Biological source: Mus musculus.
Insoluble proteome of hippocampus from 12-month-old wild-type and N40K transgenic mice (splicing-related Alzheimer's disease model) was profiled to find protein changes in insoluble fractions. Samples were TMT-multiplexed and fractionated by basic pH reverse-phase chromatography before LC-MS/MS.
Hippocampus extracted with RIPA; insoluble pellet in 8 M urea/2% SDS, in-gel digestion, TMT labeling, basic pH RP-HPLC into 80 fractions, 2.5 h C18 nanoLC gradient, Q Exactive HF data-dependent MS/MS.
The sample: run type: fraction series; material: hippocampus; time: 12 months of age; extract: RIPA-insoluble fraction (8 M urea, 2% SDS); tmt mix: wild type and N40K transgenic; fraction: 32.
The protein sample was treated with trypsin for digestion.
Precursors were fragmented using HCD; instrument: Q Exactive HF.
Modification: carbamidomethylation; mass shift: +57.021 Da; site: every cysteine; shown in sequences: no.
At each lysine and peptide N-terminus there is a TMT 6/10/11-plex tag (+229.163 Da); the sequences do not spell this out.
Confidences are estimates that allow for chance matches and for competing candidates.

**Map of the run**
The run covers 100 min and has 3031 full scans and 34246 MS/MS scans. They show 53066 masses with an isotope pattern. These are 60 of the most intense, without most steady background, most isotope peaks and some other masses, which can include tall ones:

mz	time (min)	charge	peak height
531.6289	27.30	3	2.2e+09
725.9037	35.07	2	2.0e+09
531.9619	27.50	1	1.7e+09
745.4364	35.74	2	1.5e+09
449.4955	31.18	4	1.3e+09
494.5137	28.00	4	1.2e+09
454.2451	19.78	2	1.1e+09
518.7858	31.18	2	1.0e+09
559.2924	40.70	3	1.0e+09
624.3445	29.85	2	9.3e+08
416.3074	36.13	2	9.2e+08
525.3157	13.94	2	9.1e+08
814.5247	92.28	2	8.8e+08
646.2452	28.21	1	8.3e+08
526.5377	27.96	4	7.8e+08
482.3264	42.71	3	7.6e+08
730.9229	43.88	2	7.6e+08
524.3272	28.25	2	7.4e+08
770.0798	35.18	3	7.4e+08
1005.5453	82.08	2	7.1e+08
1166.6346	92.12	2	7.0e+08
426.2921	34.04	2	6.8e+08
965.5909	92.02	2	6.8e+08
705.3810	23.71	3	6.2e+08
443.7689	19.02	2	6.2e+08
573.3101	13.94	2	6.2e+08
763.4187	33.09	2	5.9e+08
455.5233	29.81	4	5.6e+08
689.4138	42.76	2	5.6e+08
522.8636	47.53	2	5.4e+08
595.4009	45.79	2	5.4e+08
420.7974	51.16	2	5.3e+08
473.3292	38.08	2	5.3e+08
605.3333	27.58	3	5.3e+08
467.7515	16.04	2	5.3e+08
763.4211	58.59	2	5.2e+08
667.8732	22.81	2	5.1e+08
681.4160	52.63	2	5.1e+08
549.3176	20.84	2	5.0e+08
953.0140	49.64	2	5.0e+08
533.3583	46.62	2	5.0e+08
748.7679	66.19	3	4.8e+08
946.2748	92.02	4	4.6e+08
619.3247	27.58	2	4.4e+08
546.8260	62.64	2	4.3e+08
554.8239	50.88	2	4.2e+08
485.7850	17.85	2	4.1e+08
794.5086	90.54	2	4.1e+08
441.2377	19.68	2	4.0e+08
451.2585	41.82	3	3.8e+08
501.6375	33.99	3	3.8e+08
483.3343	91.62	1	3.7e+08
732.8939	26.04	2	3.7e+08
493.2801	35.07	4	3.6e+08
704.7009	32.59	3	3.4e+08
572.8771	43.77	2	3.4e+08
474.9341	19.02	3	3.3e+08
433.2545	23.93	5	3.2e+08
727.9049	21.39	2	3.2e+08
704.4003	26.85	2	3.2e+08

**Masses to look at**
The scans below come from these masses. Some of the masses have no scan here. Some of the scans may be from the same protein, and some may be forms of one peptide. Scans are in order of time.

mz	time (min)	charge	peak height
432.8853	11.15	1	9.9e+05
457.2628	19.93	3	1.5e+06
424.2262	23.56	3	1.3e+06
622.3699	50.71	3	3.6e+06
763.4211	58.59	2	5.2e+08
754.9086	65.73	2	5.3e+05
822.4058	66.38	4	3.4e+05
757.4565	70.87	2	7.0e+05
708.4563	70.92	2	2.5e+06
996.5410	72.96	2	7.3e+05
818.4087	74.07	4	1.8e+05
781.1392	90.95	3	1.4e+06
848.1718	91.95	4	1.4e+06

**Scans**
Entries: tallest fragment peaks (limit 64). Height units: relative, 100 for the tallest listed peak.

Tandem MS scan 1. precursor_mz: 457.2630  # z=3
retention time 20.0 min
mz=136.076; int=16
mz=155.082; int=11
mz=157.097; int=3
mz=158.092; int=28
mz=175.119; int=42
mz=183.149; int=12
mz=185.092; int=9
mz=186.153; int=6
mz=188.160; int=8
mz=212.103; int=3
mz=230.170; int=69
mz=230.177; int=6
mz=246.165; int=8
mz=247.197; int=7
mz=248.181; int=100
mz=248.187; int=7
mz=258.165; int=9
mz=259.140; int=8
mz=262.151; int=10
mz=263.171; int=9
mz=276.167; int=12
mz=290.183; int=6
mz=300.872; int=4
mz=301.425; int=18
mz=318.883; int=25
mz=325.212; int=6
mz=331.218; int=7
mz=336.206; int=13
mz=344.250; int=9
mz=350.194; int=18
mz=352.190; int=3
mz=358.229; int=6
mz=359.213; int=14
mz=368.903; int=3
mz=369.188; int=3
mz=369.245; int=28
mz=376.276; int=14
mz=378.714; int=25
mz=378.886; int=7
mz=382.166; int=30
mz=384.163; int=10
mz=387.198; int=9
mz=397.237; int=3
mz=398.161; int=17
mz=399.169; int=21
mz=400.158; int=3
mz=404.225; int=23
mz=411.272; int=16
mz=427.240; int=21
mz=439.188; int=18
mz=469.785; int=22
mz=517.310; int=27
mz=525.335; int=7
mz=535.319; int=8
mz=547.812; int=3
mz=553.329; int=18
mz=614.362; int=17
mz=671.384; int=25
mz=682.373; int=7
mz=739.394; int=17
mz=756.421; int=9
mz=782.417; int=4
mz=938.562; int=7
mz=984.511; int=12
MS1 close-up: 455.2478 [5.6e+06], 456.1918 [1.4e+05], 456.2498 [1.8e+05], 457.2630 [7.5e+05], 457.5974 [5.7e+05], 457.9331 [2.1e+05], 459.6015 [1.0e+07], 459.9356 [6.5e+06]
Candidate peptides:
* RPSEGPLQTR 0.99
Protein: Clathrin heavy chain 1 (Cltc, Q68FD5)
Fragment annotation:
mz=136.076; int=16; label=unassigned
mz=155.082; int=11; label=unassigned
mz=157.097; int=3; label=unassigned
mz=158.092; int=28; label=y1-NH3
mz=175.119; int=42; label=y1
mz=183.149; int=12; label=unassigned
mz=185.092; int=9; label=unassigned
mz=186.153; int=6; label=unassigned
mz=188.160; int=8; label=unassigned
mz=212.103; int=3; label=unassigned
mz=230.170; int=69; label=intact tag
mz=230.177; int=6; label=unassigned
mz=246.165; int=8; label=unassigned
mz=247.197; int=7; label=unassigned
mz=248.181; int=100; label=unassigned
mz=248.187; int=7; label=unassigned
mz=258.165; int=9; label=unassigned
mz=259.140; int=8; label=y2-NH3
mz=262.151; int=10; label=unassigned
mz=263.171; int=9; label=unassigned
mz=276.167; int=12; label=y2
mz=290.183; int=6; label=unassigned
mz=300.872; int=4; label=unassigned
mz=301.425; int=18; label=unassigned
mz=318.883; int=25; label=unassigned
mz=325.212; int=6; label=unassigned
mz=331.218; int=7; label=unassigned
mz=336.206; int=13; label=unassigned
mz=344.250; int=9; label=unassigned
mz=350.194; int=18; label=unassigned
mz=352.190; int=3; label=unassigned
mz=358.229; int=6; label=unassigned
mz=359.213; int=14; label=unassigned
mz=368.903; int=3; label=unassigned
mz=369.188; int=3; label=unassigned
mz=369.245; int=28; label=unassigned
mz=376.276; int=14; label=unassigned
mz=378.714; int=25; label=b5++
mz=378.886; int=7; label=unassigned
mz=382.166; int=30; label=unassigned
mz=384.163; int=10; label=unassigned
mz=387.198; int=9; label=y3-NH3
mz=397.237; int=3; label=unassigned
mz=398.161; int=17; label=unassigned
mz=399.169; int=21; label=unassigned
mz=400.158; int=3; label=unassigned
mz=404.225; int=23; label=y3
mz=411.272; int=16; label=unassigned
mz=427.240; int=21; label=b6++
mz=439.188; int=18; label=unassigned
mz=469.785; int=22; label=unassigned
mz=517.310; int=27; label=y4
mz=525.335; int=7; label=unassigned
mz=535.319; int=8; label=unassigned
mz=547.812; int=3; label=b8++
mz=553.329; int=18; label=b3-NH3
mz=614.362; int=17; label=y5
mz=671.384; int=25; label=y6
mz=682.373; int=7; label=b4-NH3
mz=739.394; int=17; label=b5-NH3
mz=756.421; int=9; label=b5
mz=782.417; int=4; label=y7-H2O
mz=938.562; int=7; label=unassigned
mz=984.511; int=12; label=y9

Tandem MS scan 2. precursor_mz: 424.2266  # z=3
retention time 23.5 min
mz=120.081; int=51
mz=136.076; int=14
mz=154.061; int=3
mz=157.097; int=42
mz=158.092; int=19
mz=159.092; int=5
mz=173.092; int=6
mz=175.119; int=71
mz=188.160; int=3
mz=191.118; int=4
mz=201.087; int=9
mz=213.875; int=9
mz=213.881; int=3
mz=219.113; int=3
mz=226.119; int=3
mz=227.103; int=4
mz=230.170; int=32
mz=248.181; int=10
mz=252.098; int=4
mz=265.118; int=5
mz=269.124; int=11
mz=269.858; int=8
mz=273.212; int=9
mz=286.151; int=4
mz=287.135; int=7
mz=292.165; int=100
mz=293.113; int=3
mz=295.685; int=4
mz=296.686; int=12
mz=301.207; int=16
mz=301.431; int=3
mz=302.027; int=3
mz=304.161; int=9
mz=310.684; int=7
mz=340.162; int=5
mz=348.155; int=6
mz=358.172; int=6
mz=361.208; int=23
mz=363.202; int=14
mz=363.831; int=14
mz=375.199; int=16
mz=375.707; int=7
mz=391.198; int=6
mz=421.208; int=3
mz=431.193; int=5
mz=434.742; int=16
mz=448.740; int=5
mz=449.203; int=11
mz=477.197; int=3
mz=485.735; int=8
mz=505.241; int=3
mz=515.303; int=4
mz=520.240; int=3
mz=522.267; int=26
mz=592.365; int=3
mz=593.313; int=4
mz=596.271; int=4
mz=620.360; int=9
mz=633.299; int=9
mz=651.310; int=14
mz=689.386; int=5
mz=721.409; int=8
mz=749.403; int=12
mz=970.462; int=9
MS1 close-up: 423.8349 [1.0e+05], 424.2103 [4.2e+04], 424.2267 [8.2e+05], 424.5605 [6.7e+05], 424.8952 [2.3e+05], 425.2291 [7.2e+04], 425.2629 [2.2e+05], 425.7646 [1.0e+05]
Candidate peptides:
* RAYEFAER 0.90
Protein: Clathrin heavy chain 1 (Cltc, Q68FD5)
Fragment annotation:
mz=120.081; int=51; label=Imm-F
mz=136.076; int=14; label=Imm-Y
mz=154.061; int=3; label=unassigned
mz=157.097; int=42; label=unassigned
mz=158.092; int=19; label=y1-NH3
mz=159.092; int=5; label=unassigned
mz=173.092; int=6; label=unassigned
mz=175.119; int=71; label=y1
mz=188.160; int=3; label=unassigned
mz=191.118; int=4; label=unassigned
mz=201.087; int=9; label=unassigned
mz=213.875; int=9; label=unassigned
mz=213.881; int=3; label=unassigned
mz=219.113; int=3; label=unassigned
mz=226.119; int=3; label=unassigned
mz=227.103; int=4; label=unassigned
mz=230.170; int=32; label=intact tag
mz=248.181; int=10; label=unassigned
mz=252.098; int=4; label=unassigned
mz=265.118; int=5; label=unassigned
mz=269.124; int=11; label=unassigned
mz=269.858; int=8; label=unassigned
mz=273.212; int=9; label=unassigned
mz=286.151; int=4; label=y2-H2O
mz=287.135; int=7; label=y2-NH3
mz=292.165; int=100; label=unassigned
mz=293.113; int=3; label=unassigned
mz=295.685; int=4; label=unassigned
mz=296.686; int=12; label=unassigned
mz=301.207; int=16; label=unassigned
mz=301.431; int=3; label=unassigned
mz=302.027; int=3; label=unassigned
mz=304.161; int=9; label=y2
mz=310.684; int=7; label=unassigned
mz=340.162; int=5; label=unassigned
mz=348.155; int=6; label=int. EFA
mz=358.172; int=6; label=y3-NH3
mz=361.208; int=23; label=unassigned
mz=363.202; int=14; label=unassigned
mz=363.831; int=14; label=unassigned
mz=375.199; int=16; label=y3
mz=375.707; int=7; label=unassigned
mz=391.198; int=6; label=unassigned
mz=421.208; int=3; label=unassigned
mz=431.193; int=5; label=unassigned
mz=434.742; int=16; label=unassigned
mz=448.740; int=5; label=b5++
mz=449.203; int=11; label=unassigned
mz=477.197; int=3; label=int. EFAE
mz=485.735; int=8; label=unassigned
mz=505.241; int=3; label=y4-NH3
mz=515.303; int=4; label=unassigned
mz=520.240; int=3; label=unassigned
mz=522.267; int=26; label=y4
mz=592.365; int=3; label=unassigned
mz=593.313; int=4; label=unassigned
mz=596.271; int=4; label=unassigned
mz=620.360; int=9; label=unassigned
mz=633.299; int=9; label=y5-H2O
mz=651.310; int=14; label=y5
mz=689.386; int=5; label=unassigned
mz=721.409; int=8; label=unassigned
mz=749.403; int=12; label=unassigned
mz=970.462; int=9; label=unassigned

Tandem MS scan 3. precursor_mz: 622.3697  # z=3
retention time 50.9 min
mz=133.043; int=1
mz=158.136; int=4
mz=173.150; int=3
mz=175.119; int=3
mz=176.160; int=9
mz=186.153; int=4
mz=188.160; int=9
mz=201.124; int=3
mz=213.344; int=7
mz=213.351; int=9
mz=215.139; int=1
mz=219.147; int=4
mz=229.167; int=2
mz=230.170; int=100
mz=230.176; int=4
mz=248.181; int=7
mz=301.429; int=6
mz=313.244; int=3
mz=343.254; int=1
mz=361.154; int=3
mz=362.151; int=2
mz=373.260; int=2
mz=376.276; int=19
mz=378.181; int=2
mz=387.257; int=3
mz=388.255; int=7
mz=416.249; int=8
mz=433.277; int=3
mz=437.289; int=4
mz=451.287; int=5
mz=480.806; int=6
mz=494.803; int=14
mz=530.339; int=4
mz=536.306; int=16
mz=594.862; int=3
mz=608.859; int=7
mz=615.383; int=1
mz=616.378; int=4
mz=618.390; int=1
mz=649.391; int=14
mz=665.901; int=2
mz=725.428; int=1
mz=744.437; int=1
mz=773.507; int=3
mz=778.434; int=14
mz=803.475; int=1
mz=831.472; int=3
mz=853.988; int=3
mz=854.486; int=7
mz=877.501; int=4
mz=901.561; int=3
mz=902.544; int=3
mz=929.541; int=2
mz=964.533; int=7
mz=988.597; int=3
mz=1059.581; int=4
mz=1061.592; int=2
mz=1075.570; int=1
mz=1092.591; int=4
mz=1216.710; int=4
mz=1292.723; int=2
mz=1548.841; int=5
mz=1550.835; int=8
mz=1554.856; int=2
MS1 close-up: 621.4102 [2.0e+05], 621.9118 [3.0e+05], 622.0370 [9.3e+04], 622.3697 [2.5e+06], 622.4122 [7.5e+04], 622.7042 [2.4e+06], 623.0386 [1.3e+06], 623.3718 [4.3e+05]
Candidate peptides:
* WKQSVELCK 0.99
Protein: Clathrin heavy chain 1 (Cltc, Q68FD5)
Fragment annotation:
mz=133.043; int=1; label=Imm-C(cam)
mz=158.136; int=4; label=unassigned
mz=173.150; int=3; label=unassigned
mz=175.119; int=3; label=unassigned
mz=176.160; int=9; label=unassigned
mz=186.153; int=4; label=unassigned
mz=188.160; int=9; label=unassigned
mz=201.124; int=3; label=unassigned
mz=213.344; int=7; label=unassigned
mz=213.351; int=9; label=unassigned
mz=215.139; int=1; label=unassigned
mz=219.147; int=4; label=unassigned
mz=229.167; int=2; label=unassigned
mz=230.170; int=100; label=intact tag
mz=230.176; int=4; label=unassigned
mz=248.181; int=7; label=unassigned
mz=301.429; int=6; label=unassigned
mz=313.244; int=3; label=unassigned
mz=343.254; int=1; label=unassigned
mz=361.154; int=3; label=unassigned
mz=362.151; int=2; label=unassigned
mz=373.260; int=2; label=unassigned
mz=376.276; int=19; label=y1
mz=378.181; int=2; label=unassigned
mz=387.257; int=3; label=b2++
mz=388.255; int=7; label=a1
mz=416.249; int=8; label=b1
mz=433.277; int=3; label=unassigned
mz=437.289; int=4; label=unassigned
mz=451.287; int=5; label=b3++
mz=480.806; int=6; label=unassigned
mz=494.803; int=14; label=b4++
mz=530.339; int=4; label=unassigned
mz=536.306; int=16; label=y2
mz=594.862; int=3; label=unassigned
mz=608.859; int=7; label=b6++
mz=615.383; int=1; label=unassigned
mz=616.378; int=4; label=unassigned
mz=618.390; int=1; label=unassigned
mz=649.391; int=14; label=y3
mz=665.901; int=2; label=unassigned
mz=725.428; int=1; label=y8++
mz=744.437; int=1; label=unassigned
mz=773.507; int=3; label=b2
mz=778.434; int=14; label=y4
mz=803.475; int=1; label=unassigned
mz=831.472; int=3; label=unassigned
mz=853.988; int=3; label=unassigned
mz=854.486; int=7; label=unassigned
mz=877.501; int=4; label=y5
mz=901.561; int=3; label=b3
mz=902.544; int=3; label=unassigned
mz=929.541; int=2; label=unassigned
mz=964.533; int=7; label=y6
mz=988.597; int=3; label=b4
mz=1059.581; int=4; label=unassigned
mz=1061.592; int=2; label=unassigned
mz=1075.570; int=1; label=y7-NH3
mz=1092.591; int=4; label=y7
mz=1216.710; int=4; label=b6
mz=1292.723; int=2; label=unassigned
mz=1548.841; int=5; label=unassigned
mz=1550.835; int=8; label=unassigned
mz=1554.856; int=2; label=unassigned

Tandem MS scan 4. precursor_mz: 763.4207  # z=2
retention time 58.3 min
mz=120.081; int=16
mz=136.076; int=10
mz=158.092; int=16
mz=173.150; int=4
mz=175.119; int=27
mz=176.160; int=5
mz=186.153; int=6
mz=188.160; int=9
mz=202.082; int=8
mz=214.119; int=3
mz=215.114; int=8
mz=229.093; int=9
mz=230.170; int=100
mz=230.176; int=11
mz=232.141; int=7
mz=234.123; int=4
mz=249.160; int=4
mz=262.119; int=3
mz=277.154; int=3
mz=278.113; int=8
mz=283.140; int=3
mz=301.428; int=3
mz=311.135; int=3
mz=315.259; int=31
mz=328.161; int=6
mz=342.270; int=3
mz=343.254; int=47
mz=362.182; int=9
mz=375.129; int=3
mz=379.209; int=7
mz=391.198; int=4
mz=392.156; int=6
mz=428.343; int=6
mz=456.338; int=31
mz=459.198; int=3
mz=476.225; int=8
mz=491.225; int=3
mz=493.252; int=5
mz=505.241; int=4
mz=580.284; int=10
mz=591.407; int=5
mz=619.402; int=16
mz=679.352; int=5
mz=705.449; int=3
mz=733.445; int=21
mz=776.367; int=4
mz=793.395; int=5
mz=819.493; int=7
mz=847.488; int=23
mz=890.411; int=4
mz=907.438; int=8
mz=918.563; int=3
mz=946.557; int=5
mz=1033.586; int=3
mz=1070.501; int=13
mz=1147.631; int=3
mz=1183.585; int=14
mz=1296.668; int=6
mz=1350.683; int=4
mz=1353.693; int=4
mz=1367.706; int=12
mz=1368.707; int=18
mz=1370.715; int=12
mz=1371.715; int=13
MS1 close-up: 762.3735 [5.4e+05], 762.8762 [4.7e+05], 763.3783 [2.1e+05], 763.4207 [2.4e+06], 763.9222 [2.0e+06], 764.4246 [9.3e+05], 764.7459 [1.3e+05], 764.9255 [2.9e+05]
Candidate peptides:
* LLYNNVSNFGR 0.99
Protein: Clathrin heavy chain 1 (Cltc, Q68FD5)
Fragment annotation:
mz=120.081; int=16; label=Imm-F
mz=136.076; int=10; label=Imm-Y
mz=158.092; int=16; label=y1-NH3
mz=173.150; int=4; label=unassigned
mz=175.119; int=27; label=y1
mz=176.160; int=5; label=unassigned
mz=186.153; int=6; label=unassigned
mz=188.160; int=9; label=unassigned
mz=202.082; int=8; label=int. SN
mz=214.119; int=3; label=int. NV
mz=215.114; int=8; label=y2-NH3
mz=229.093; int=9; label=int. NN
mz=230.170; int=100; label=intact tag
mz=230.176; int=11; label=unassigned
mz=232.141; int=7; label=y2
mz=234.123; int=4; label=int. NF-CO
mz=249.160; int=4; label=int. LY-CO
mz=262.119; int=3; label=int. NF
mz=277.154; int=3; label=int. LY
mz=278.113; int=8; label=int. YN
mz=283.140; int=3; label=unassigned
mz=301.428; int=3; label=unassigned
mz=311.135; int=3; label=unassigned
mz=315.259; int=31; label=a1
mz=328.161; int=6; label=int. NNV
mz=342.270; int=3; label=unassigned
mz=343.254; int=47; label=b1
mz=362.182; int=9; label=y3-NH3
mz=375.129; int=3; label=unassigned
mz=379.209; int=7; label=y3
mz=391.198; int=4; label=int. LYN
mz=392.156; int=6; label=int. YNN
mz=428.343; int=6; label=a2
mz=456.338; int=31; label=b2
mz=459.198; int=3; label=unassigned
mz=476.225; int=8; label=y4-NH3
mz=491.225; int=3; label=int. YNNV
mz=493.252; int=5; label=y4
mz=505.241; int=4; label=int. LYNN
mz=580.284; int=10; label=y5
mz=591.407; int=5; label=a3
mz=619.402; int=16; label=b3
mz=679.352; int=5; label=y6
mz=705.449; int=3; label=a4
mz=733.445; int=21; label=b4
mz=776.367; int=4; label=y7-NH3
mz=793.395; int=5; label=y7
mz=819.493; int=7; label=a5
mz=847.488; int=23; label=b5
mz=890.411; int=4; label=y8-NH3
mz=907.438; int=8; label=y8
mz=918.563; int=3; label=a6
mz=946.557; int=5; label=b6
mz=1033.586; int=3; label=b7
mz=1070.501; int=13; label=y9
mz=1147.631; int=3; label=b8
mz=1183.585; int=14; label=y10
mz=1296.668; int=6; label=unassigned
mz=1350.683; int=4; label=unassigned
mz=1353.693; int=4; label=unassigned
mz=1367.706; int=12; label=unassigned
mz=1368.707; int=18; label=unassigned
mz=1370.715; int=12; label=unassigned
mz=1371.715; int=13; label=unassigned

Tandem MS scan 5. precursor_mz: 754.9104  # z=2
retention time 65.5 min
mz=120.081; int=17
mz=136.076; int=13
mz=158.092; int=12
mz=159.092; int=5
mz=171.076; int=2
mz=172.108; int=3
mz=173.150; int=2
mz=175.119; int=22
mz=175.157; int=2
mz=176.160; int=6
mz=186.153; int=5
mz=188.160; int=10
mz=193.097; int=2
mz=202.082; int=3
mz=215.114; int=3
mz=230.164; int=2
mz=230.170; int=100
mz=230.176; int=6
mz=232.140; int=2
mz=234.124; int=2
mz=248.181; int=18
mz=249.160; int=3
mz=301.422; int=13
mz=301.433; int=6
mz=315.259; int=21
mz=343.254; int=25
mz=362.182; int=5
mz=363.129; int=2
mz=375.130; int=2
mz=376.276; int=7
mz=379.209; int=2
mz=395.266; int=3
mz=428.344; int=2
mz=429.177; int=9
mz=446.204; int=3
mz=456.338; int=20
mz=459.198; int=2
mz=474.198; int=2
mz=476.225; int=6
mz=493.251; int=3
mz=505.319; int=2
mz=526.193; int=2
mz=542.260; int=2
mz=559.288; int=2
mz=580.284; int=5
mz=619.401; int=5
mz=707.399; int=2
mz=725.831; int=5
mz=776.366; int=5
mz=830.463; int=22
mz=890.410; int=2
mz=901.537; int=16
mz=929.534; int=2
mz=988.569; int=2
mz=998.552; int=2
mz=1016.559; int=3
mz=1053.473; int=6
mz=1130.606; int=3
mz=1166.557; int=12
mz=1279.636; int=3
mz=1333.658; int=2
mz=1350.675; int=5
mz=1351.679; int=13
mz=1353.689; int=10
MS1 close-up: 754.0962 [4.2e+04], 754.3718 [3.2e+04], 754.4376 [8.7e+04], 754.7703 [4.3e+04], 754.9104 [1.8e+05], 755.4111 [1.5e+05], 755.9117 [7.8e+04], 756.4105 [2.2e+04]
Relative to scan 4, this peptide measures about 17.02 Da lighter. Shared peaks include scan 4's b1, b2, b3, y1, y2, y3, y4 and y5. Moved by the same mass: that scan's b5 to 830.463, b6 to 929.534, b7 to 1016.559, b8 to 1130.606, y7 to 776.366.
Candidate peptides:
* LLYNN[Ammonia-loss]VSNFGR 0.55
* LLYN[Ammonia-loss]NVSNFGR 0.20
The site of the modification is ambiguous.
Protein: Clathrin heavy chain 1 (Cltc, Q68FD5), if the peptide is right
Fragment annotation (top candidate):
mz=120.081; int=17; label=Imm-F
mz=136.076; int=13; label=Imm-Y
mz=158.092; int=12; label=y1-NH3
mz=159.092; int=5; label=unassigned
mz=171.076; int=2; label=unassigned
mz=172.108; int=3; label=unassigned
mz=173.150; int=2; label=unassigned
mz=175.119; int=22; label=y1
mz=175.157; int=2; label=unassigned
mz=176.160; int=6; label=unassigned
mz=186.153; int=5; label=unassigned
mz=188.160; int=10; label=unassigned
mz=193.097; int=2; label=unassigned
mz=202.082; int=3; label=int. SN
mz=215.114; int=3; label=y2-NH3
mz=230.164; int=2; label=unassigned
mz=230.170; int=100; label=intact tag
mz=230.176; int=6; label=unassigned
mz=232.140; int=2; label=y2
mz=234.124; int=2; label=unassigned
mz=248.181; int=18; label=unassigned
mz=249.160; int=3; label=unassigned
mz=301.422; int=13; label=unassigned
mz=301.433; int=6; label=unassigned
mz=315.259; int=21; label=a1
mz=343.254; int=25; label=b1
mz=362.182; int=5; label=y3-NH3
mz=363.129; int=2; label=unassigned
mz=375.130; int=2; label=int. YNN[Ammonia-loss]
mz=376.276; int=7; label=unassigned
mz=379.209; int=2; label=y3
mz=395.266; int=3; label=unassigned
mz=428.344; int=2; label=a2
mz=429.177; int=9; label=unassigned
mz=446.204; int=3; label=unassigned
mz=456.338; int=20; label=b2
mz=459.198; int=2; label=unassigned
mz=474.198; int=2; label=int. YNN[Ammonia-loss]V
mz=476.225; int=6; label=y4-NH3
mz=493.251; int=3; label=y4
mz=505.319; int=2; label=unassigned
mz=526.193; int=2; label=unassigned
mz=542.260; int=2; label=unassigned
mz=559.288; int=2; label=unassigned
mz=580.284; int=5; label=y5
mz=619.401; int=5; label=b3
mz=707.399; int=2; label=unassigned
mz=725.831; int=5; label=unassigned
mz=776.366; int=5; label=y7
mz=830.463; int=22; label=b5
mz=890.410; int=2; label=y8
mz=901.537; int=16; label=a6
mz=929.534; int=2; label=b6
mz=988.569; int=2; label=a7
mz=998.552; int=2; label=b7-H2O
mz=1016.559; int=3; label=b7
mz=1053.473; int=6; label=y9
mz=1130.606; int=3; label=b8
mz=1166.557; int=12; label=y10
mz=1279.636; int=3; label=unassigned
mz=1333.658; int=2; label=unassigned
mz=1350.675; int=5; label=unassigned
mz=1351.679; int=13; label=unassigned
mz=1353.689; int=10; label=unassigned

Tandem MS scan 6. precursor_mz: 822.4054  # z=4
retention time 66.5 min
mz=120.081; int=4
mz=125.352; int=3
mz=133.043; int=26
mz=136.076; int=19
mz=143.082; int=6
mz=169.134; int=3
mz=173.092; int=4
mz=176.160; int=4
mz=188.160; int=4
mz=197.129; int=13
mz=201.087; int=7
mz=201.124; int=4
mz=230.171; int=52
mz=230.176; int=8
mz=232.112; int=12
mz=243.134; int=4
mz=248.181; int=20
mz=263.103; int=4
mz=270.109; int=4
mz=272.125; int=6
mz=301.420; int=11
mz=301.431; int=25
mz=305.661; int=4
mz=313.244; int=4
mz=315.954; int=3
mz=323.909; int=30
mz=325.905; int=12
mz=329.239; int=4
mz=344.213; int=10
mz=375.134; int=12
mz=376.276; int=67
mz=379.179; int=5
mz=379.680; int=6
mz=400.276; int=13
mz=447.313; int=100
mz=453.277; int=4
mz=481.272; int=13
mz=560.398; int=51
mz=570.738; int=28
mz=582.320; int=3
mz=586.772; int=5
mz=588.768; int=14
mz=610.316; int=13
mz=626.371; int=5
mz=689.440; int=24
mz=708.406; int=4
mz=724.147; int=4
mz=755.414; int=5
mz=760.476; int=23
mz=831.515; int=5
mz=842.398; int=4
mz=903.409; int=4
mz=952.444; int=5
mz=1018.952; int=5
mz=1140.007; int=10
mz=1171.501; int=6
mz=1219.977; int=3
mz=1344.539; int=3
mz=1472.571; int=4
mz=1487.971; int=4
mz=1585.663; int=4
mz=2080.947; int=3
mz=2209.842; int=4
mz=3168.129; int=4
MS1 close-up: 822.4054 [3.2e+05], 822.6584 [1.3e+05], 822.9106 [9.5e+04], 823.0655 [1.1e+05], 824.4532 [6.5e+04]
Candidate peptides:
* NHEM[Oxidation]LEGNERYEGYCVDLAAEIAK isolated at M+1 0.85
Protein: Glutamate receptor 2 (Gria2, P23819)
Fragment annotation:
mz=120.081; int=4; label=unassigned
mz=125.352; int=3; label=unassigned
mz=133.043; int=26; label=Imm-C(cam)
mz=136.076; int=19; label=Imm-Y
mz=143.082; int=6; label=int. AA
mz=169.134; int=3; label=unassigned
mz=173.092; int=4; label=int. AE-CO
mz=176.160; int=4; label=unassigned
mz=188.160; int=4; label=unassigned
mz=197.129; int=13; label=unassigned
mz=201.087; int=7; label=int. AE
mz=201.124; int=4; label=unassigned
mz=230.171; int=52; label=intact tag
mz=230.176; int=8; label=unassigned
mz=232.112; int=12; label=unassigned
mz=243.134; int=4; label=int. LE
mz=248.181; int=20; label=unassigned
mz=263.103; int=4; label=unassigned
mz=270.109; int=4; label=unassigned
mz=272.125; int=6; label=int. AAE
mz=301.420; int=11; label=unassigned
mz=301.431; int=25; label=unassigned
mz=305.661; int=4; label=b3++
mz=313.244; int=4; label=unassigned
mz=315.954; int=3; label=unassigned
mz=323.909; int=30; label=unassigned
mz=325.905; int=12; label=unassigned
mz=329.239; int=4; label=unassigned
mz=344.213; int=10; label=b1
mz=375.134; int=12; label=int. CVD
mz=376.276; int=67; label=y1
mz=379.179; int=5; label=b4++
mz=379.680; int=6; label=b4++ iso1
mz=400.276; int=13; label=unassigned
mz=447.313; int=100; label=y2
mz=453.277; int=4; label=a2
mz=481.272; int=13; label=b2
mz=560.398; int=51; label=y3
mz=570.738; int=28; label=unassigned
mz=582.320; int=3; label=a3
mz=586.772; int=5; label=unassigned
mz=588.768; int=14; label=unassigned
mz=610.316; int=13; label=b3
mz=626.371; int=5; label=unassigned
mz=689.440; int=24; label=y4
mz=708.406; int=4; label=unassigned
mz=724.147; int=4; label=unassigned
mz=755.414; int=5; label=unassigned
mz=760.476; int=23; label=y5
mz=831.515; int=5; label=y6
mz=842.398; int=4; label=unassigned
mz=903.409; int=4; label=unassigned
mz=952.444; int=5; label=unassigned
mz=1018.952; int=5; label=unassigned
mz=1140.007; int=10; label=unassigned
mz=1171.501; int=6; label=b17++
mz=1219.977; int=3; label=unassigned
mz=1344.539; int=3; label=unassigned
mz=1472.571; int=4; label=unassigned
mz=1487.971; int=4; label=unassigned
mz=1585.663; int=4; label=unassigned
mz=2080.947; int=3; label=unassigned
mz=2209.842; int=4; label=unassigned
mz=3168.129; int=4; label=unassigned

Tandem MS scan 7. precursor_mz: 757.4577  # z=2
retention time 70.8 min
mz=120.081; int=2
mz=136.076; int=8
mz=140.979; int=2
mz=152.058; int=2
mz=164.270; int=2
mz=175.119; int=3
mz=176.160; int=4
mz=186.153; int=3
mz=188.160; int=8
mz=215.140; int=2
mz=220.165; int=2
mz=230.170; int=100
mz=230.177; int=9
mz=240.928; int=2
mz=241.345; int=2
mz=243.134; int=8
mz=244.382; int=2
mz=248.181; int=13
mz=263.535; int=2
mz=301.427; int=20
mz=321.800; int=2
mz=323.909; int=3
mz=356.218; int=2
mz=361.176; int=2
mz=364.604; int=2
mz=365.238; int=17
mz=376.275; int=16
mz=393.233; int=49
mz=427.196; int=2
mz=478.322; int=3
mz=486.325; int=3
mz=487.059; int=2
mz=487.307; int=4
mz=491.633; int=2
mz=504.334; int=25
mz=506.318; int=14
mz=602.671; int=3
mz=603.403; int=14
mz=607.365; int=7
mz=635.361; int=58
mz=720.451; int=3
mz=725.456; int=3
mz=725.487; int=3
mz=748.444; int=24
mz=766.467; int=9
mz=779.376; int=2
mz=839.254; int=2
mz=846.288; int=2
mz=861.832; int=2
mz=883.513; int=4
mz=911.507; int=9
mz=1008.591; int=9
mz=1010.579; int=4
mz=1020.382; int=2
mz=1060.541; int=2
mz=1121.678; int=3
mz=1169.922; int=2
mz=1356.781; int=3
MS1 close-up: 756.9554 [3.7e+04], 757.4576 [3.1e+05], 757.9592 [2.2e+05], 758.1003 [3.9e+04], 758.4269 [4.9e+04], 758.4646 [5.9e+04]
Candidate peptides:
* YIEIYVQK 0.99
Protein: Clathrin heavy chain 1 (Cltc, Q68FD5)
Fragment annotation:
mz=120.081; int=2; label=unassigned
mz=136.076; int=8; label=Imm-Y
mz=140.979; int=2; label=unassigned
mz=152.058; int=2; label=unassigned
mz=164.270; int=2; label=unassigned
mz=175.119; int=3; label=unassigned
mz=176.160; int=4; label=unassigned
mz=186.153; int=3; label=unassigned
mz=188.160; int=8; label=unassigned
mz=215.140; int=2; label=int. IE-CO
mz=220.165; int=2; label=unassigned
mz=230.170; int=100; label=intact tag
mz=230.177; int=9; label=unassigned
mz=240.928; int=2; label=unassigned
mz=241.345; int=2; label=unassigned
mz=243.134; int=8; label=int. IE
mz=244.382; int=2; label=unassigned
mz=248.181; int=13; label=unassigned
mz=263.535; int=2; label=unassigned
mz=301.427; int=20; label=unassigned
mz=321.800; int=2; label=unassigned
mz=323.909; int=3; label=unassigned
mz=356.218; int=2; label=int. IEI
mz=361.176; int=2; label=unassigned
mz=364.604; int=2; label=unassigned
mz=365.238; int=17; label=a1
mz=376.275; int=16; label=y1
mz=393.233; int=49; label=b1
mz=427.196; int=2; label=unassigned
mz=478.322; int=3; label=a2
mz=486.325; int=3; label=y2-H2O
mz=487.059; int=2; label=unassigned
mz=487.307; int=4; label=y2-NH3
mz=491.633; int=2; label=unassigned
mz=504.334; int=25; label=y2
mz=506.318; int=14; label=b2
mz=602.671; int=3; label=unassigned
mz=603.403; int=14; label=y3
mz=607.365; int=7; label=a3
mz=635.361; int=58; label=b3
mz=720.451; int=3; label=a4
mz=725.456; int=3; label=unassigned
mz=725.487; int=3; label=unassigned
mz=748.444; int=24; label=b4
mz=766.467; int=9; label=y4
mz=779.376; int=2; label=unassigned
mz=839.254; int=2; label=unassigned
mz=846.288; int=2; label=unassigned
mz=861.832; int=2; label=unassigned
mz=883.513; int=4; label=a5
mz=911.507; int=9; label=b5
mz=1008.591; int=9; label=y6
mz=1010.579; int=4; label=b6
mz=1020.382; int=2; label=unassigned
mz=1060.541; int=2; label=unassigned
mz=1121.678; int=3; label=y7
mz=1169.922; int=2; label=unassigned
mz=1356.781; int=3; label=unassigned

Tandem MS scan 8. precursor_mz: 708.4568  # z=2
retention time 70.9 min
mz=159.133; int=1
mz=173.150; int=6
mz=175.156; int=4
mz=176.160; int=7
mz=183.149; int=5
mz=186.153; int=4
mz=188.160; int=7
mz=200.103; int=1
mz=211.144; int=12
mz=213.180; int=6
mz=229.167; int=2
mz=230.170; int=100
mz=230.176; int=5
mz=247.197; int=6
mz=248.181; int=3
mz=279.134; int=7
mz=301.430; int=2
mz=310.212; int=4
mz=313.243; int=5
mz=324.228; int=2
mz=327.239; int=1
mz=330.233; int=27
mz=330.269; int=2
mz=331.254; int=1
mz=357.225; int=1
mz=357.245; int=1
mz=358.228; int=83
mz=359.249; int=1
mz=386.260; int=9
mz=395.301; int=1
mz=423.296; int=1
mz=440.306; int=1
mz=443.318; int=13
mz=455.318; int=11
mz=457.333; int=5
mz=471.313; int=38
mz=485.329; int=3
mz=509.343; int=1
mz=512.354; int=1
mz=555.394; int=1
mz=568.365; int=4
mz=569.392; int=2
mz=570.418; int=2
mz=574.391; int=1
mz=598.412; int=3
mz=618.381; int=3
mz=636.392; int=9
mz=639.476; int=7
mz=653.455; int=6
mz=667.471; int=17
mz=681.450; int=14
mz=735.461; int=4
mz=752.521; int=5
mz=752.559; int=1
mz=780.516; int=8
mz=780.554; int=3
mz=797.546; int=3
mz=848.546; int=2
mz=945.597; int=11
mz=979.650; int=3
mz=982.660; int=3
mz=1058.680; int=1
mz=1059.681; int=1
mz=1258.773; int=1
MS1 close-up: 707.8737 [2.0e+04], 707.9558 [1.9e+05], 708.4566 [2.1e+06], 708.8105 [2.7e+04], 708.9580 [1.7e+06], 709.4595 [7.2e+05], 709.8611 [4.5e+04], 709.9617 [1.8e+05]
Candidate peptides:
* QLPLVKPY 0.99
Protein: Clathrin heavy chain 1 (Cltc, Q68FD5)
Fragment annotation:
mz=159.133; int=1; label=unassigned
mz=173.150; int=6; label=unassigned
mz=175.156; int=4; label=unassigned
mz=176.160; int=7; label=unassigned
mz=183.149; int=5; label=int. LP-CO
mz=186.153; int=4; label=unassigned
mz=188.160; int=7; label=unassigned
mz=200.103; int=1; label=unassigned
mz=211.144; int=12; label=int. LP
mz=213.180; int=6; label=unassigned
mz=229.167; int=2; label=unassigned
mz=230.170; int=100; label=intact tag
mz=230.176; int=5; label=unassigned
mz=247.197; int=6; label=unassigned
mz=248.181; int=3; label=unassigned
mz=279.134; int=7; label=y2
mz=301.430; int=2; label=unassigned
mz=310.212; int=4; label=int. PLV
mz=313.243; int=5; label=unassigned
mz=324.228; int=2; label=int. LPL
mz=327.239; int=1; label=unassigned
mz=330.233; int=27; label=a1
mz=330.269; int=2; label=unassigned
mz=331.254; int=1; label=unassigned
mz=357.225; int=1; label=unassigned
mz=357.245; int=1; label=unassigned
mz=358.228; int=83; label=b1
mz=359.249; int=1; label=unassigned
mz=386.260; int=9; label=unassigned
mz=395.301; int=1; label=unassigned
mz=423.296; int=1; label=int. LPLV
mz=440.306; int=1; label=unassigned
mz=443.318; int=13; label=a2
mz=455.318; int=11; label=int. KP
mz=457.333; int=5; label=int. VK
mz=471.313; int=38; label=b2
mz=485.329; int=3; label=unassigned
mz=509.343; int=1; label=unassigned
mz=512.354; int=1; label=unassigned
mz=555.394; int=1; label=unassigned
mz=568.365; int=4; label=b3
mz=569.392; int=2; label=b6++
mz=570.418; int=2; label=int. LVK
mz=574.391; int=1; label=unassigned
mz=598.412; int=3; label=unassigned
mz=618.381; int=3; label=y3-H2O
mz=636.392; int=9; label=y3
mz=639.476; int=7; label=unassigned
mz=653.455; int=6; label=a4
mz=667.471; int=17; label=int. PLVK
mz=681.450; int=14; label=b4
mz=735.461; int=4; label=y4
mz=752.521; int=5; label=a5
mz=752.559; int=1; label=unassigned
mz=780.516; int=8; label=b5
mz=780.554; int=3; label=unassigned
mz=797.546; int=3; label=unassigned
mz=848.546; int=2; label=y5
mz=945.597; int=11; label=y6
mz=979.650; int=3; label=unassigned
mz=982.660; int=3; label=unassigned
mz=1058.680; int=1; label=y7
mz=1059.681; int=1; label=y7 iso1
mz=1258.773; int=1; label=unassigned

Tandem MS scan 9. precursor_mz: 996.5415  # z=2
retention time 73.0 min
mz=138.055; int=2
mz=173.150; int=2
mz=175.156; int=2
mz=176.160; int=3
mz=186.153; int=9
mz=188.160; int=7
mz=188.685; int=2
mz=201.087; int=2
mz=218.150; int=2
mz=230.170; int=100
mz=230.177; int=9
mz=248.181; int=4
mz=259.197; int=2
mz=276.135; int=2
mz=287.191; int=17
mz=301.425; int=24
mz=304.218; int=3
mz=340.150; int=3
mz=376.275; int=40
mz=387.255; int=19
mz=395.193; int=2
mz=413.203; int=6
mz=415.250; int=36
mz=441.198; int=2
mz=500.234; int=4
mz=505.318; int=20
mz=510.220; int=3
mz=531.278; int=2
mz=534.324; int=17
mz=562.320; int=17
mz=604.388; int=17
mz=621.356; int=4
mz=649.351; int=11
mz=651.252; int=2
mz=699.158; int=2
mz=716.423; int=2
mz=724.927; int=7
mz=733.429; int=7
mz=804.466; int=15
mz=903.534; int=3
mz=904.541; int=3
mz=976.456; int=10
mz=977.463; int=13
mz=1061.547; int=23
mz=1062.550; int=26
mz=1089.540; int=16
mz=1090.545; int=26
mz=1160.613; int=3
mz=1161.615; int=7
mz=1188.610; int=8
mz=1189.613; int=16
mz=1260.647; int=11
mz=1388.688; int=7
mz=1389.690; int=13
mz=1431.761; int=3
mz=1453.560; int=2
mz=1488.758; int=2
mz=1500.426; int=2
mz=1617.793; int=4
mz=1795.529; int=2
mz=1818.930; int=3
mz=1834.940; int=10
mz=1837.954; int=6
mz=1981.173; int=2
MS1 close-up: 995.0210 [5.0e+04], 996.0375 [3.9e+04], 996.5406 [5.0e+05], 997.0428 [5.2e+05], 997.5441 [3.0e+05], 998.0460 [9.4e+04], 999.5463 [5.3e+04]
Candidate peptides:
* GQFSTD[Dehydrated]ELVAEVEK 0.70
* GQFSTDE[Dehydrated]LVAEVEK 0.10
* GQFST[Dehydrated]DELVAEVEK 0.05
The site of the modification is ambiguous.
Protein: Clathrin heavy chain 1 (Cltc, Q68FD5)
Fragment annotation (top candidate):
mz=138.055; int=2; label=unassigned
mz=173.150; int=2; label=unassigned
mz=175.156; int=2; label=unassigned
mz=176.160; int=3; label=unassigned
mz=186.153; int=9; label=unassigned
mz=188.160; int=7; label=unassigned
mz=188.685; int=2; label=unassigned
mz=201.087; int=2; label=unassigned
mz=218.150; int=2; label=unassigned
mz=230.170; int=100; label=intact tag
mz=230.177; int=9; label=unassigned
mz=248.181; int=4; label=unassigned
mz=259.197; int=2; label=a1
mz=276.135; int=2; label=unassigned
mz=287.191; int=17; label=b1
mz=301.425; int=24; label=unassigned
mz=304.218; int=3; label=unassigned
mz=340.150; int=3; label=int. D[Dehydrated]EL
mz=376.275; int=40; label=y1
mz=387.255; int=19; label=a2
mz=395.193; int=2; label=unassigned
mz=413.203; int=6; label=unassigned
mz=415.250; int=36; label=b2
mz=441.198; int=2; label=int. TD[Dehydrated]EL
mz=500.234; int=4; label=unassigned
mz=505.318; int=20; label=y2
mz=510.220; int=3; label=unassigned
mz=531.278; int=2; label=unassigned
mz=534.324; int=17; label=a3
mz=562.320; int=17; label=b3
mz=604.388; int=17; label=y3
mz=621.356; int=4; label=a4
mz=649.351; int=11; label=b4
mz=651.252; int=2; label=unassigned
mz=699.158; int=2; label=unassigned
mz=716.423; int=2; label=unassigned
mz=724.927; int=7; label=unassigned
mz=733.429; int=7; label=y4
mz=804.466; int=15; label=y5
mz=903.534; int=3; label=y6
mz=904.541; int=3; label=unassigned
mz=976.456; int=10; label=b7
mz=977.463; int=13; label=unassigned
mz=1061.547; int=23; label=a8
mz=1062.550; int=26; label=a8 iso1
mz=1089.540; int=16; label=b8
mz=1090.545; int=26; label=unassigned
mz=1160.613; int=3; label=a9
mz=1161.615; int=7; label=unassigned
mz=1188.610; int=8; label=b9
mz=1189.613; int=16; label=unassigned
mz=1260.647; int=11; label=unassigned
mz=1388.688; int=7; label=b11
mz=1389.690; int=13; label=unassigned
mz=1431.761; int=3; label=unassigned
mz=1453.560; int=2; label=unassigned
mz=1488.758; int=2; label=unassigned
mz=1500.426; int=2; label=unassigned
mz=1617.793; int=4; label=unassigned
mz=1795.529; int=2; label=unassigned
mz=1818.930; int=3; label=unassigned
mz=1834.940; int=10; label=unassigned
mz=1837.954; int=6; label=unassigned
mz=1981.173; int=2; label=unassigned

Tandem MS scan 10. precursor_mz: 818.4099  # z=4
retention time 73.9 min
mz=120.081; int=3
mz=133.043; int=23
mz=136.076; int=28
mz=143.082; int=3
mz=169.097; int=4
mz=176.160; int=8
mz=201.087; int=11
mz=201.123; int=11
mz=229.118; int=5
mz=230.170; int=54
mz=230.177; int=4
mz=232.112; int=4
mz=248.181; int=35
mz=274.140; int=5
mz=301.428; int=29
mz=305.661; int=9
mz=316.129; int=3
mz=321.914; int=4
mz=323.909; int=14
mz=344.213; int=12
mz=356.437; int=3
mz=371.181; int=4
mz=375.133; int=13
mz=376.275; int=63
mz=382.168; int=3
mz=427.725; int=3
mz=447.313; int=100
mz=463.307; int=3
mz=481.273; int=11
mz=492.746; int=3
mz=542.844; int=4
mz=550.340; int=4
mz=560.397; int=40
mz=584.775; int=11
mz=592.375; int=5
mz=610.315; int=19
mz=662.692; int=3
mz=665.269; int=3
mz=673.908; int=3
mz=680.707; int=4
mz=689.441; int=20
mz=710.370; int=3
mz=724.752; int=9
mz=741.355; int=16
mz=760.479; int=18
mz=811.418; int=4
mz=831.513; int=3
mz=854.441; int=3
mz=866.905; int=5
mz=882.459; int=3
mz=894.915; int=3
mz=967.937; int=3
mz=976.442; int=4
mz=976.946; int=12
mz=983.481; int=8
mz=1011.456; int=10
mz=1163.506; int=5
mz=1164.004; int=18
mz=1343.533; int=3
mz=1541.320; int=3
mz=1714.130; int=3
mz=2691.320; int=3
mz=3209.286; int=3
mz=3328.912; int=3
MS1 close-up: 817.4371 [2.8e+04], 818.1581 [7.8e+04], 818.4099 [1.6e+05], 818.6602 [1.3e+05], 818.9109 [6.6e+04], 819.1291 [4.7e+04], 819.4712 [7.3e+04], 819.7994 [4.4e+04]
Candidate peptides:
* NHEMLEGNERYEGYCVDLAAEIAK isolated at M+1 0.98
Protein: Glutamate receptor 2 (Gria2, P23819)
Fragment annotation:
mz=120.081; int=3; label=unassigned
mz=133.043; int=23; label=Imm-C(cam)
mz=136.076; int=28; label=Imm-Y
mz=143.082; int=3; label=int. AA
mz=169.097; int=4; label=unassigned
mz=176.160; int=8; label=unassigned
mz=201.087; int=11; label=int. AE
mz=201.123; int=11; label=int. DL-CO
mz=229.118; int=5; label=int. DL
mz=230.170; int=54; label=intact tag
mz=230.177; int=4; label=unassigned
mz=232.112; int=4; label=unassigned
mz=248.181; int=35; label=unassigned
mz=274.140; int=5; label=unassigned
mz=301.428; int=29; label=unassigned
mz=305.661; int=9; label=b3++
mz=316.129; int=3; label=unassigned
mz=321.914; int=4; label=unassigned
mz=323.909; int=14; label=unassigned
mz=344.213; int=12; label=b1
mz=356.437; int=3; label=unassigned
mz=371.181; int=4; label=b4++
mz=375.133; int=13; label=int. CVD
mz=376.275; int=63; label=y1
mz=382.168; int=3; label=unassigned
mz=427.725; int=3; label=b5++
mz=447.313; int=100; label=y2
mz=463.307; int=3; label=unassigned
mz=481.273; int=11; label=b2
mz=492.746; int=3; label=unassigned
mz=542.844; int=4; label=unassigned
mz=550.340; int=4; label=unassigned
mz=560.397; int=40; label=y3
mz=584.775; int=11; label=unassigned
mz=592.375; int=5; label=unassigned
mz=610.315; int=19; label=b3
mz=662.692; int=3; label=unassigned
mz=665.269; int=3; label=unassigned
mz=673.908; int=3; label=unassigned
mz=680.707; int=4; label=unassigned
mz=689.441; int=20; label=y4
mz=710.370; int=3; label=unassigned
mz=724.752; int=9; label=unassigned
mz=741.355; int=16; label=b4
mz=760.479; int=18; label=y5
mz=811.418; int=4; label=unassigned
mz=831.513; int=3; label=y6
mz=854.441; int=3; label=b5
mz=866.905; int=5; label=unassigned
mz=882.459; int=3; label=unassigned
mz=894.915; int=3; label=b13++
mz=967.937; int=3; label=b14-NH3++
mz=976.442; int=4; label=b14++
mz=976.946; int=12; label=b14++ iso1
mz=983.481; int=8; label=b6
mz=1011.456; int=10; label=unassigned
mz=1163.506; int=5; label=b17++
mz=1164.004; int=18; label=b17++ iso1
mz=1343.533; int=3; label=unassigned
mz=1541.320; int=3; label=unassigned
mz=1714.130; int=3; label=unassigned
mz=2691.320; int=3; label=unassigned
mz=3209.286; int=3; label=unassigned
mz=3328.912; int=3; label=unassigned

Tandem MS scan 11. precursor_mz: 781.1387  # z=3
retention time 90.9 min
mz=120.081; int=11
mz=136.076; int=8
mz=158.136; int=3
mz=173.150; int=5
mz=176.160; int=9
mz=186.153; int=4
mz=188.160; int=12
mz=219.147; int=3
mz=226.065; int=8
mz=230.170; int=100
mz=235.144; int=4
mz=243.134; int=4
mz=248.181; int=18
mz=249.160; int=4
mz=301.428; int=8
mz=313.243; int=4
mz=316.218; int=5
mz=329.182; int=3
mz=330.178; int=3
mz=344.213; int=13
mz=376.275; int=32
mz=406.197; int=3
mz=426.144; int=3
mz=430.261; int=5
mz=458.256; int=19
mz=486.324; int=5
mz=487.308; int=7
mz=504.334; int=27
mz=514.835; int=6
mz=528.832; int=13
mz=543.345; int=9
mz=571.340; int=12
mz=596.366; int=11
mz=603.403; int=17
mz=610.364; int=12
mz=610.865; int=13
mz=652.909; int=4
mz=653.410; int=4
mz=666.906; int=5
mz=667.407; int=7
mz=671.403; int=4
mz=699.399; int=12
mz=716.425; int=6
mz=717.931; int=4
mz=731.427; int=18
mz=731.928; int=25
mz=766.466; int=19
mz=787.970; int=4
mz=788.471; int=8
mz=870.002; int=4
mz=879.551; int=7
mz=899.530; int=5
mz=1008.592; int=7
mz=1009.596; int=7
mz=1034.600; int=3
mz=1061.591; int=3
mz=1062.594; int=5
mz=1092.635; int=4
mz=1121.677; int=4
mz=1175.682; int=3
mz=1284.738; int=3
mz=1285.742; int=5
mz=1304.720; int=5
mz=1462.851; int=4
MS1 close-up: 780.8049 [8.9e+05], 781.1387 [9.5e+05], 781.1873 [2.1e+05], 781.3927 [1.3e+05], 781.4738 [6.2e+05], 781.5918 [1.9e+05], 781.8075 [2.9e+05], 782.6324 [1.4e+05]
Candidate peptides:
* NNLQKYIEIYVQK isolated at M+1 0.99
Protein: Clathrin heavy chain 1 (Cltc, Q68FD5)
Fragment annotation:
mz=120.081; int=11; label=unassigned
mz=136.076; int=8; label=Imm-Y
mz=158.136; int=3; label=unassigned
mz=173.150; int=5; label=unassigned
mz=176.160; int=9; label=unassigned
mz=186.153; int=4; label=unassigned
mz=188.160; int=12; label=unassigned
mz=219.147; int=3; label=unassigned
mz=226.065; int=8; label=unassigned
mz=230.170; int=100; label=intact tag
mz=235.144; int=4; label=unassigned
mz=243.134; int=4; label=int. IE
mz=248.181; int=18; label=unassigned
mz=249.160; int=4; label=unassigned
mz=301.428; int=8; label=unassigned
mz=313.243; int=4; label=unassigned
mz=316.218; int=5; label=a1
mz=329.182; int=3; label=unassigned
mz=330.178; int=3; label=unassigned
mz=344.213; int=13; label=b1
mz=376.275; int=32; label=y1
mz=406.197; int=3; label=int. YIE
mz=426.144; int=3; label=unassigned
mz=430.261; int=5; label=a2
mz=458.256; int=19; label=b2
mz=486.324; int=5; label=y2-H2O
mz=487.308; int=7; label=y2-NH3
mz=504.334; int=27; label=y2
mz=514.835; int=6; label=unassigned
mz=528.832; int=13; label=b5++
mz=543.345; int=9; label=a3
mz=571.340; int=12; label=b3
mz=596.366; int=11; label=unassigned
mz=603.403; int=17; label=y3
mz=610.364; int=12; label=b6++
mz=610.865; int=13; label=b6++ iso1
mz=652.909; int=4; label=unassigned
mz=653.410; int=4; label=unassigned
mz=666.906; int=5; label=b7++
mz=667.407; int=7; label=b7++ iso1
mz=671.403; int=4; label=a4
mz=699.399; int=12; label=b4
mz=716.425; int=6; label=unassigned
mz=717.931; int=4; label=unassigned
mz=731.427; int=18; label=b8++
mz=731.928; int=25; label=b8++ iso1
mz=766.466; int=19; label=y4
mz=787.970; int=4; label=b9++
mz=788.471; int=8; label=b9++ iso1
mz=870.002; int=4; label=unassigned
mz=879.551; int=7; label=y5
mz=899.530; int=5; label=unassigned
mz=1008.592; int=7; label=y6
mz=1009.596; int=7; label=y6 iso1
mz=1034.600; int=3; label=unassigned
mz=1061.591; int=3; label=unassigned
mz=1062.594; int=5; label=unassigned
mz=1092.635; int=4; label=unassigned
mz=1121.677; int=4; label=y7
mz=1175.682; int=3; label=unassigned
mz=1284.738; int=3; label=y8
mz=1285.742; int=5; label=y8 iso1
mz=1304.720; int=5; label=unassigned
mz=1462.851; int=4; label=unassigned

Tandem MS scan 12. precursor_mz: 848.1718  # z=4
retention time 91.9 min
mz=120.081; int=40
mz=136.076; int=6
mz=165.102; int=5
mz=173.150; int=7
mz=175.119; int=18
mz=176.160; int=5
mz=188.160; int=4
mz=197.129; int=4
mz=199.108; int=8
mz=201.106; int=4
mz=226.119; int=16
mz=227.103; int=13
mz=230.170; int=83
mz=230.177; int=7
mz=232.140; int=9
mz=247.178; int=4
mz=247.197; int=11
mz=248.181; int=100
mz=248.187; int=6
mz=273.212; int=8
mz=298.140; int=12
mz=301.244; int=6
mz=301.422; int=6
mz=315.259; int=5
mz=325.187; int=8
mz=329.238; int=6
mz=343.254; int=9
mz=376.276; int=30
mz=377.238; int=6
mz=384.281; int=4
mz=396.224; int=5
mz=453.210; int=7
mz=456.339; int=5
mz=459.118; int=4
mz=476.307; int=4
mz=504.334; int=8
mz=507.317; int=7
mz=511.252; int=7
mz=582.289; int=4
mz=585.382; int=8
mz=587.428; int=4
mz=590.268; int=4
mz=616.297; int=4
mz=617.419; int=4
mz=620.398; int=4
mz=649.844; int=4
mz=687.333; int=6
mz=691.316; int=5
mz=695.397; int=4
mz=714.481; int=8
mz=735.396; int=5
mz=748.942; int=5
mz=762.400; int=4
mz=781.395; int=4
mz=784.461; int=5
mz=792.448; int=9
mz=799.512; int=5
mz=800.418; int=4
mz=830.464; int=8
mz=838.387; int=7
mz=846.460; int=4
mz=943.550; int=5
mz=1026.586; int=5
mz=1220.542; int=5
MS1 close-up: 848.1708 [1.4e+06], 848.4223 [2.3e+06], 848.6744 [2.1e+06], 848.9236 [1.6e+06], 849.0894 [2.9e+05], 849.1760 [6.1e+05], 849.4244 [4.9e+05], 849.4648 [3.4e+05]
Candidate peptides:
* LLEMNLM[Oxidation]HAPQVADAILGNQM[Oxidation]FTHYDR 0.85
* LLEM[Oxidation]NLMHAPQVADAILGNQM[Oxidation]FTHYDR 0.05
The site of the modification is ambiguous.
Protein: Clathrin heavy chain 1 (Cltc, Q68FD5)
Fragment annotation (top candidate):
mz=120.081; int=40; label=Imm-F
mz=136.076; int=6; label=Imm-Y
mz=165.102; int=5; label=unassigned
mz=173.150; int=7; label=unassigned
mz=175.119; int=18; label=y1
mz=176.160; int=5; label=unassigned
mz=188.160; int=4; label=unassigned
mz=197.129; int=4; label=unassigned
mz=199.108; int=8; label=unassigned
mz=201.106; int=4; label=unassigned
mz=226.119; int=16; label=unassigned
mz=227.103; int=13; label=unassigned
mz=230.170; int=83; label=intact tag
mz=230.177; int=7; label=unassigned
mz=232.140; int=9; label=unassigned
mz=247.178; int=4; label=unassigned
mz=247.197; int=11; label=unassigned
mz=248.181; int=100; label=unassigned
mz=248.187; int=6; label=unassigned
mz=273.212; int=8; label=unassigned
mz=298.140; int=12; label=unassigned
mz=301.244; int=6; label=unassigned
mz=301.422; int=6; label=unassigned
mz=315.259; int=5; label=a1
mz=325.187; int=8; label=int. PQV
mz=329.238; int=6; label=unassigned
mz=343.254; int=9; label=b1
mz=376.276; int=30; label=unassigned
mz=377.238; int=6; label=unassigned
mz=384.281; int=4; label=unassigned
mz=396.224; int=5; label=int. APQV
mz=453.210; int=7; label=y3
mz=456.339; int=5; label=b2
mz=459.118; int=4; label=unassigned
mz=476.307; int=4; label=unassigned
mz=504.334; int=8; label=unassigned
mz=507.317; int=7; label=unassigned
mz=511.252; int=7; label=int. PQVAD
mz=582.289; int=4; label=int. PQVADA
mz=585.382; int=8; label=b3
mz=587.428; int=4; label=unassigned
mz=590.268; int=4; label=y4
mz=616.297; int=4; label=unassigned
mz=617.419; int=4; label=unassigned
mz=620.398; int=4; label=unassigned
mz=649.844; int=4; label=b9++
mz=687.333; int=6; label=unassigned
mz=691.316; int=5; label=y5
mz=695.397; int=4; label=unassigned
mz=714.481; int=8; label=unassigned
mz=735.396; int=5; label=unassigned
mz=748.942; int=5; label=unassigned
mz=762.400; int=4; label=b11++
mz=781.395; int=4; label=unassigned
mz=784.461; int=5; label=unassigned
mz=792.448; int=9; label=unassigned
mz=799.512; int=5; label=unassigned
mz=800.418; int=4; label=unassigned
mz=830.464; int=8; label=b5
mz=838.387; int=7; label=y6
mz=846.460; int=4; label=unassigned
mz=943.550; int=5; label=b6
mz=1026.586; int=5; label=b7-CH4SO
mz=1220.542; int=5; label=y10-CH4SO

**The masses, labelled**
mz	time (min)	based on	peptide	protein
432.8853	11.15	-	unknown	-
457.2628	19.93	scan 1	RPSEGPLQTR	Cltc
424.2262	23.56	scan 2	RAYEFAER	Cltc
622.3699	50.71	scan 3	WKQSVELCK	Cltc
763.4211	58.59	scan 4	LLYNNVSNFGR	Cltc
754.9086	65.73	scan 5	LLYNN[Ammonia-loss]VSNFGR (uncertain)	Cltc, if the peptide is right
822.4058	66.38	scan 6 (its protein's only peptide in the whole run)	NHEM[Oxidation]LEGNERYEGYCVDLAAEIAK isolated at M+1	Gria2 (rests on one peptide)
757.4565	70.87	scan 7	YIEIYVQK	Cltc
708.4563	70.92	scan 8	QLPLVKPY	Cltc
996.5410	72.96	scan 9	GQFSTD[Dehydrated]ELVAEVEK (site uncertain)	Cltc
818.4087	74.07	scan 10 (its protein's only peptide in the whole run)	NHEMLEGNERYEGYCVDLAAEIAK isolated at M+1	Gria2 (rests on one peptide)
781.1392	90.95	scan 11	NNLQKYIEIYVQK isolated at M+1	Cltc
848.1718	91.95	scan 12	LLEMNLM[Oxidation]HAPQVADAILGNQM[Oxidation]FTHYDR (site uncertain)	Cltc

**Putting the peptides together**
- Scans 1, 2, 3, 4, 7, 8, 9, 11 and 12: 9 peptides of Clathrin heavy chain 1 (Cltc, Q68FD5). These scans cover residues 574-610, 794-806, 838-851, 1094-1101, 1216-1226, 1444-1451 and 1521-1529 of its 1675 residues. Scan 5 may belong here too.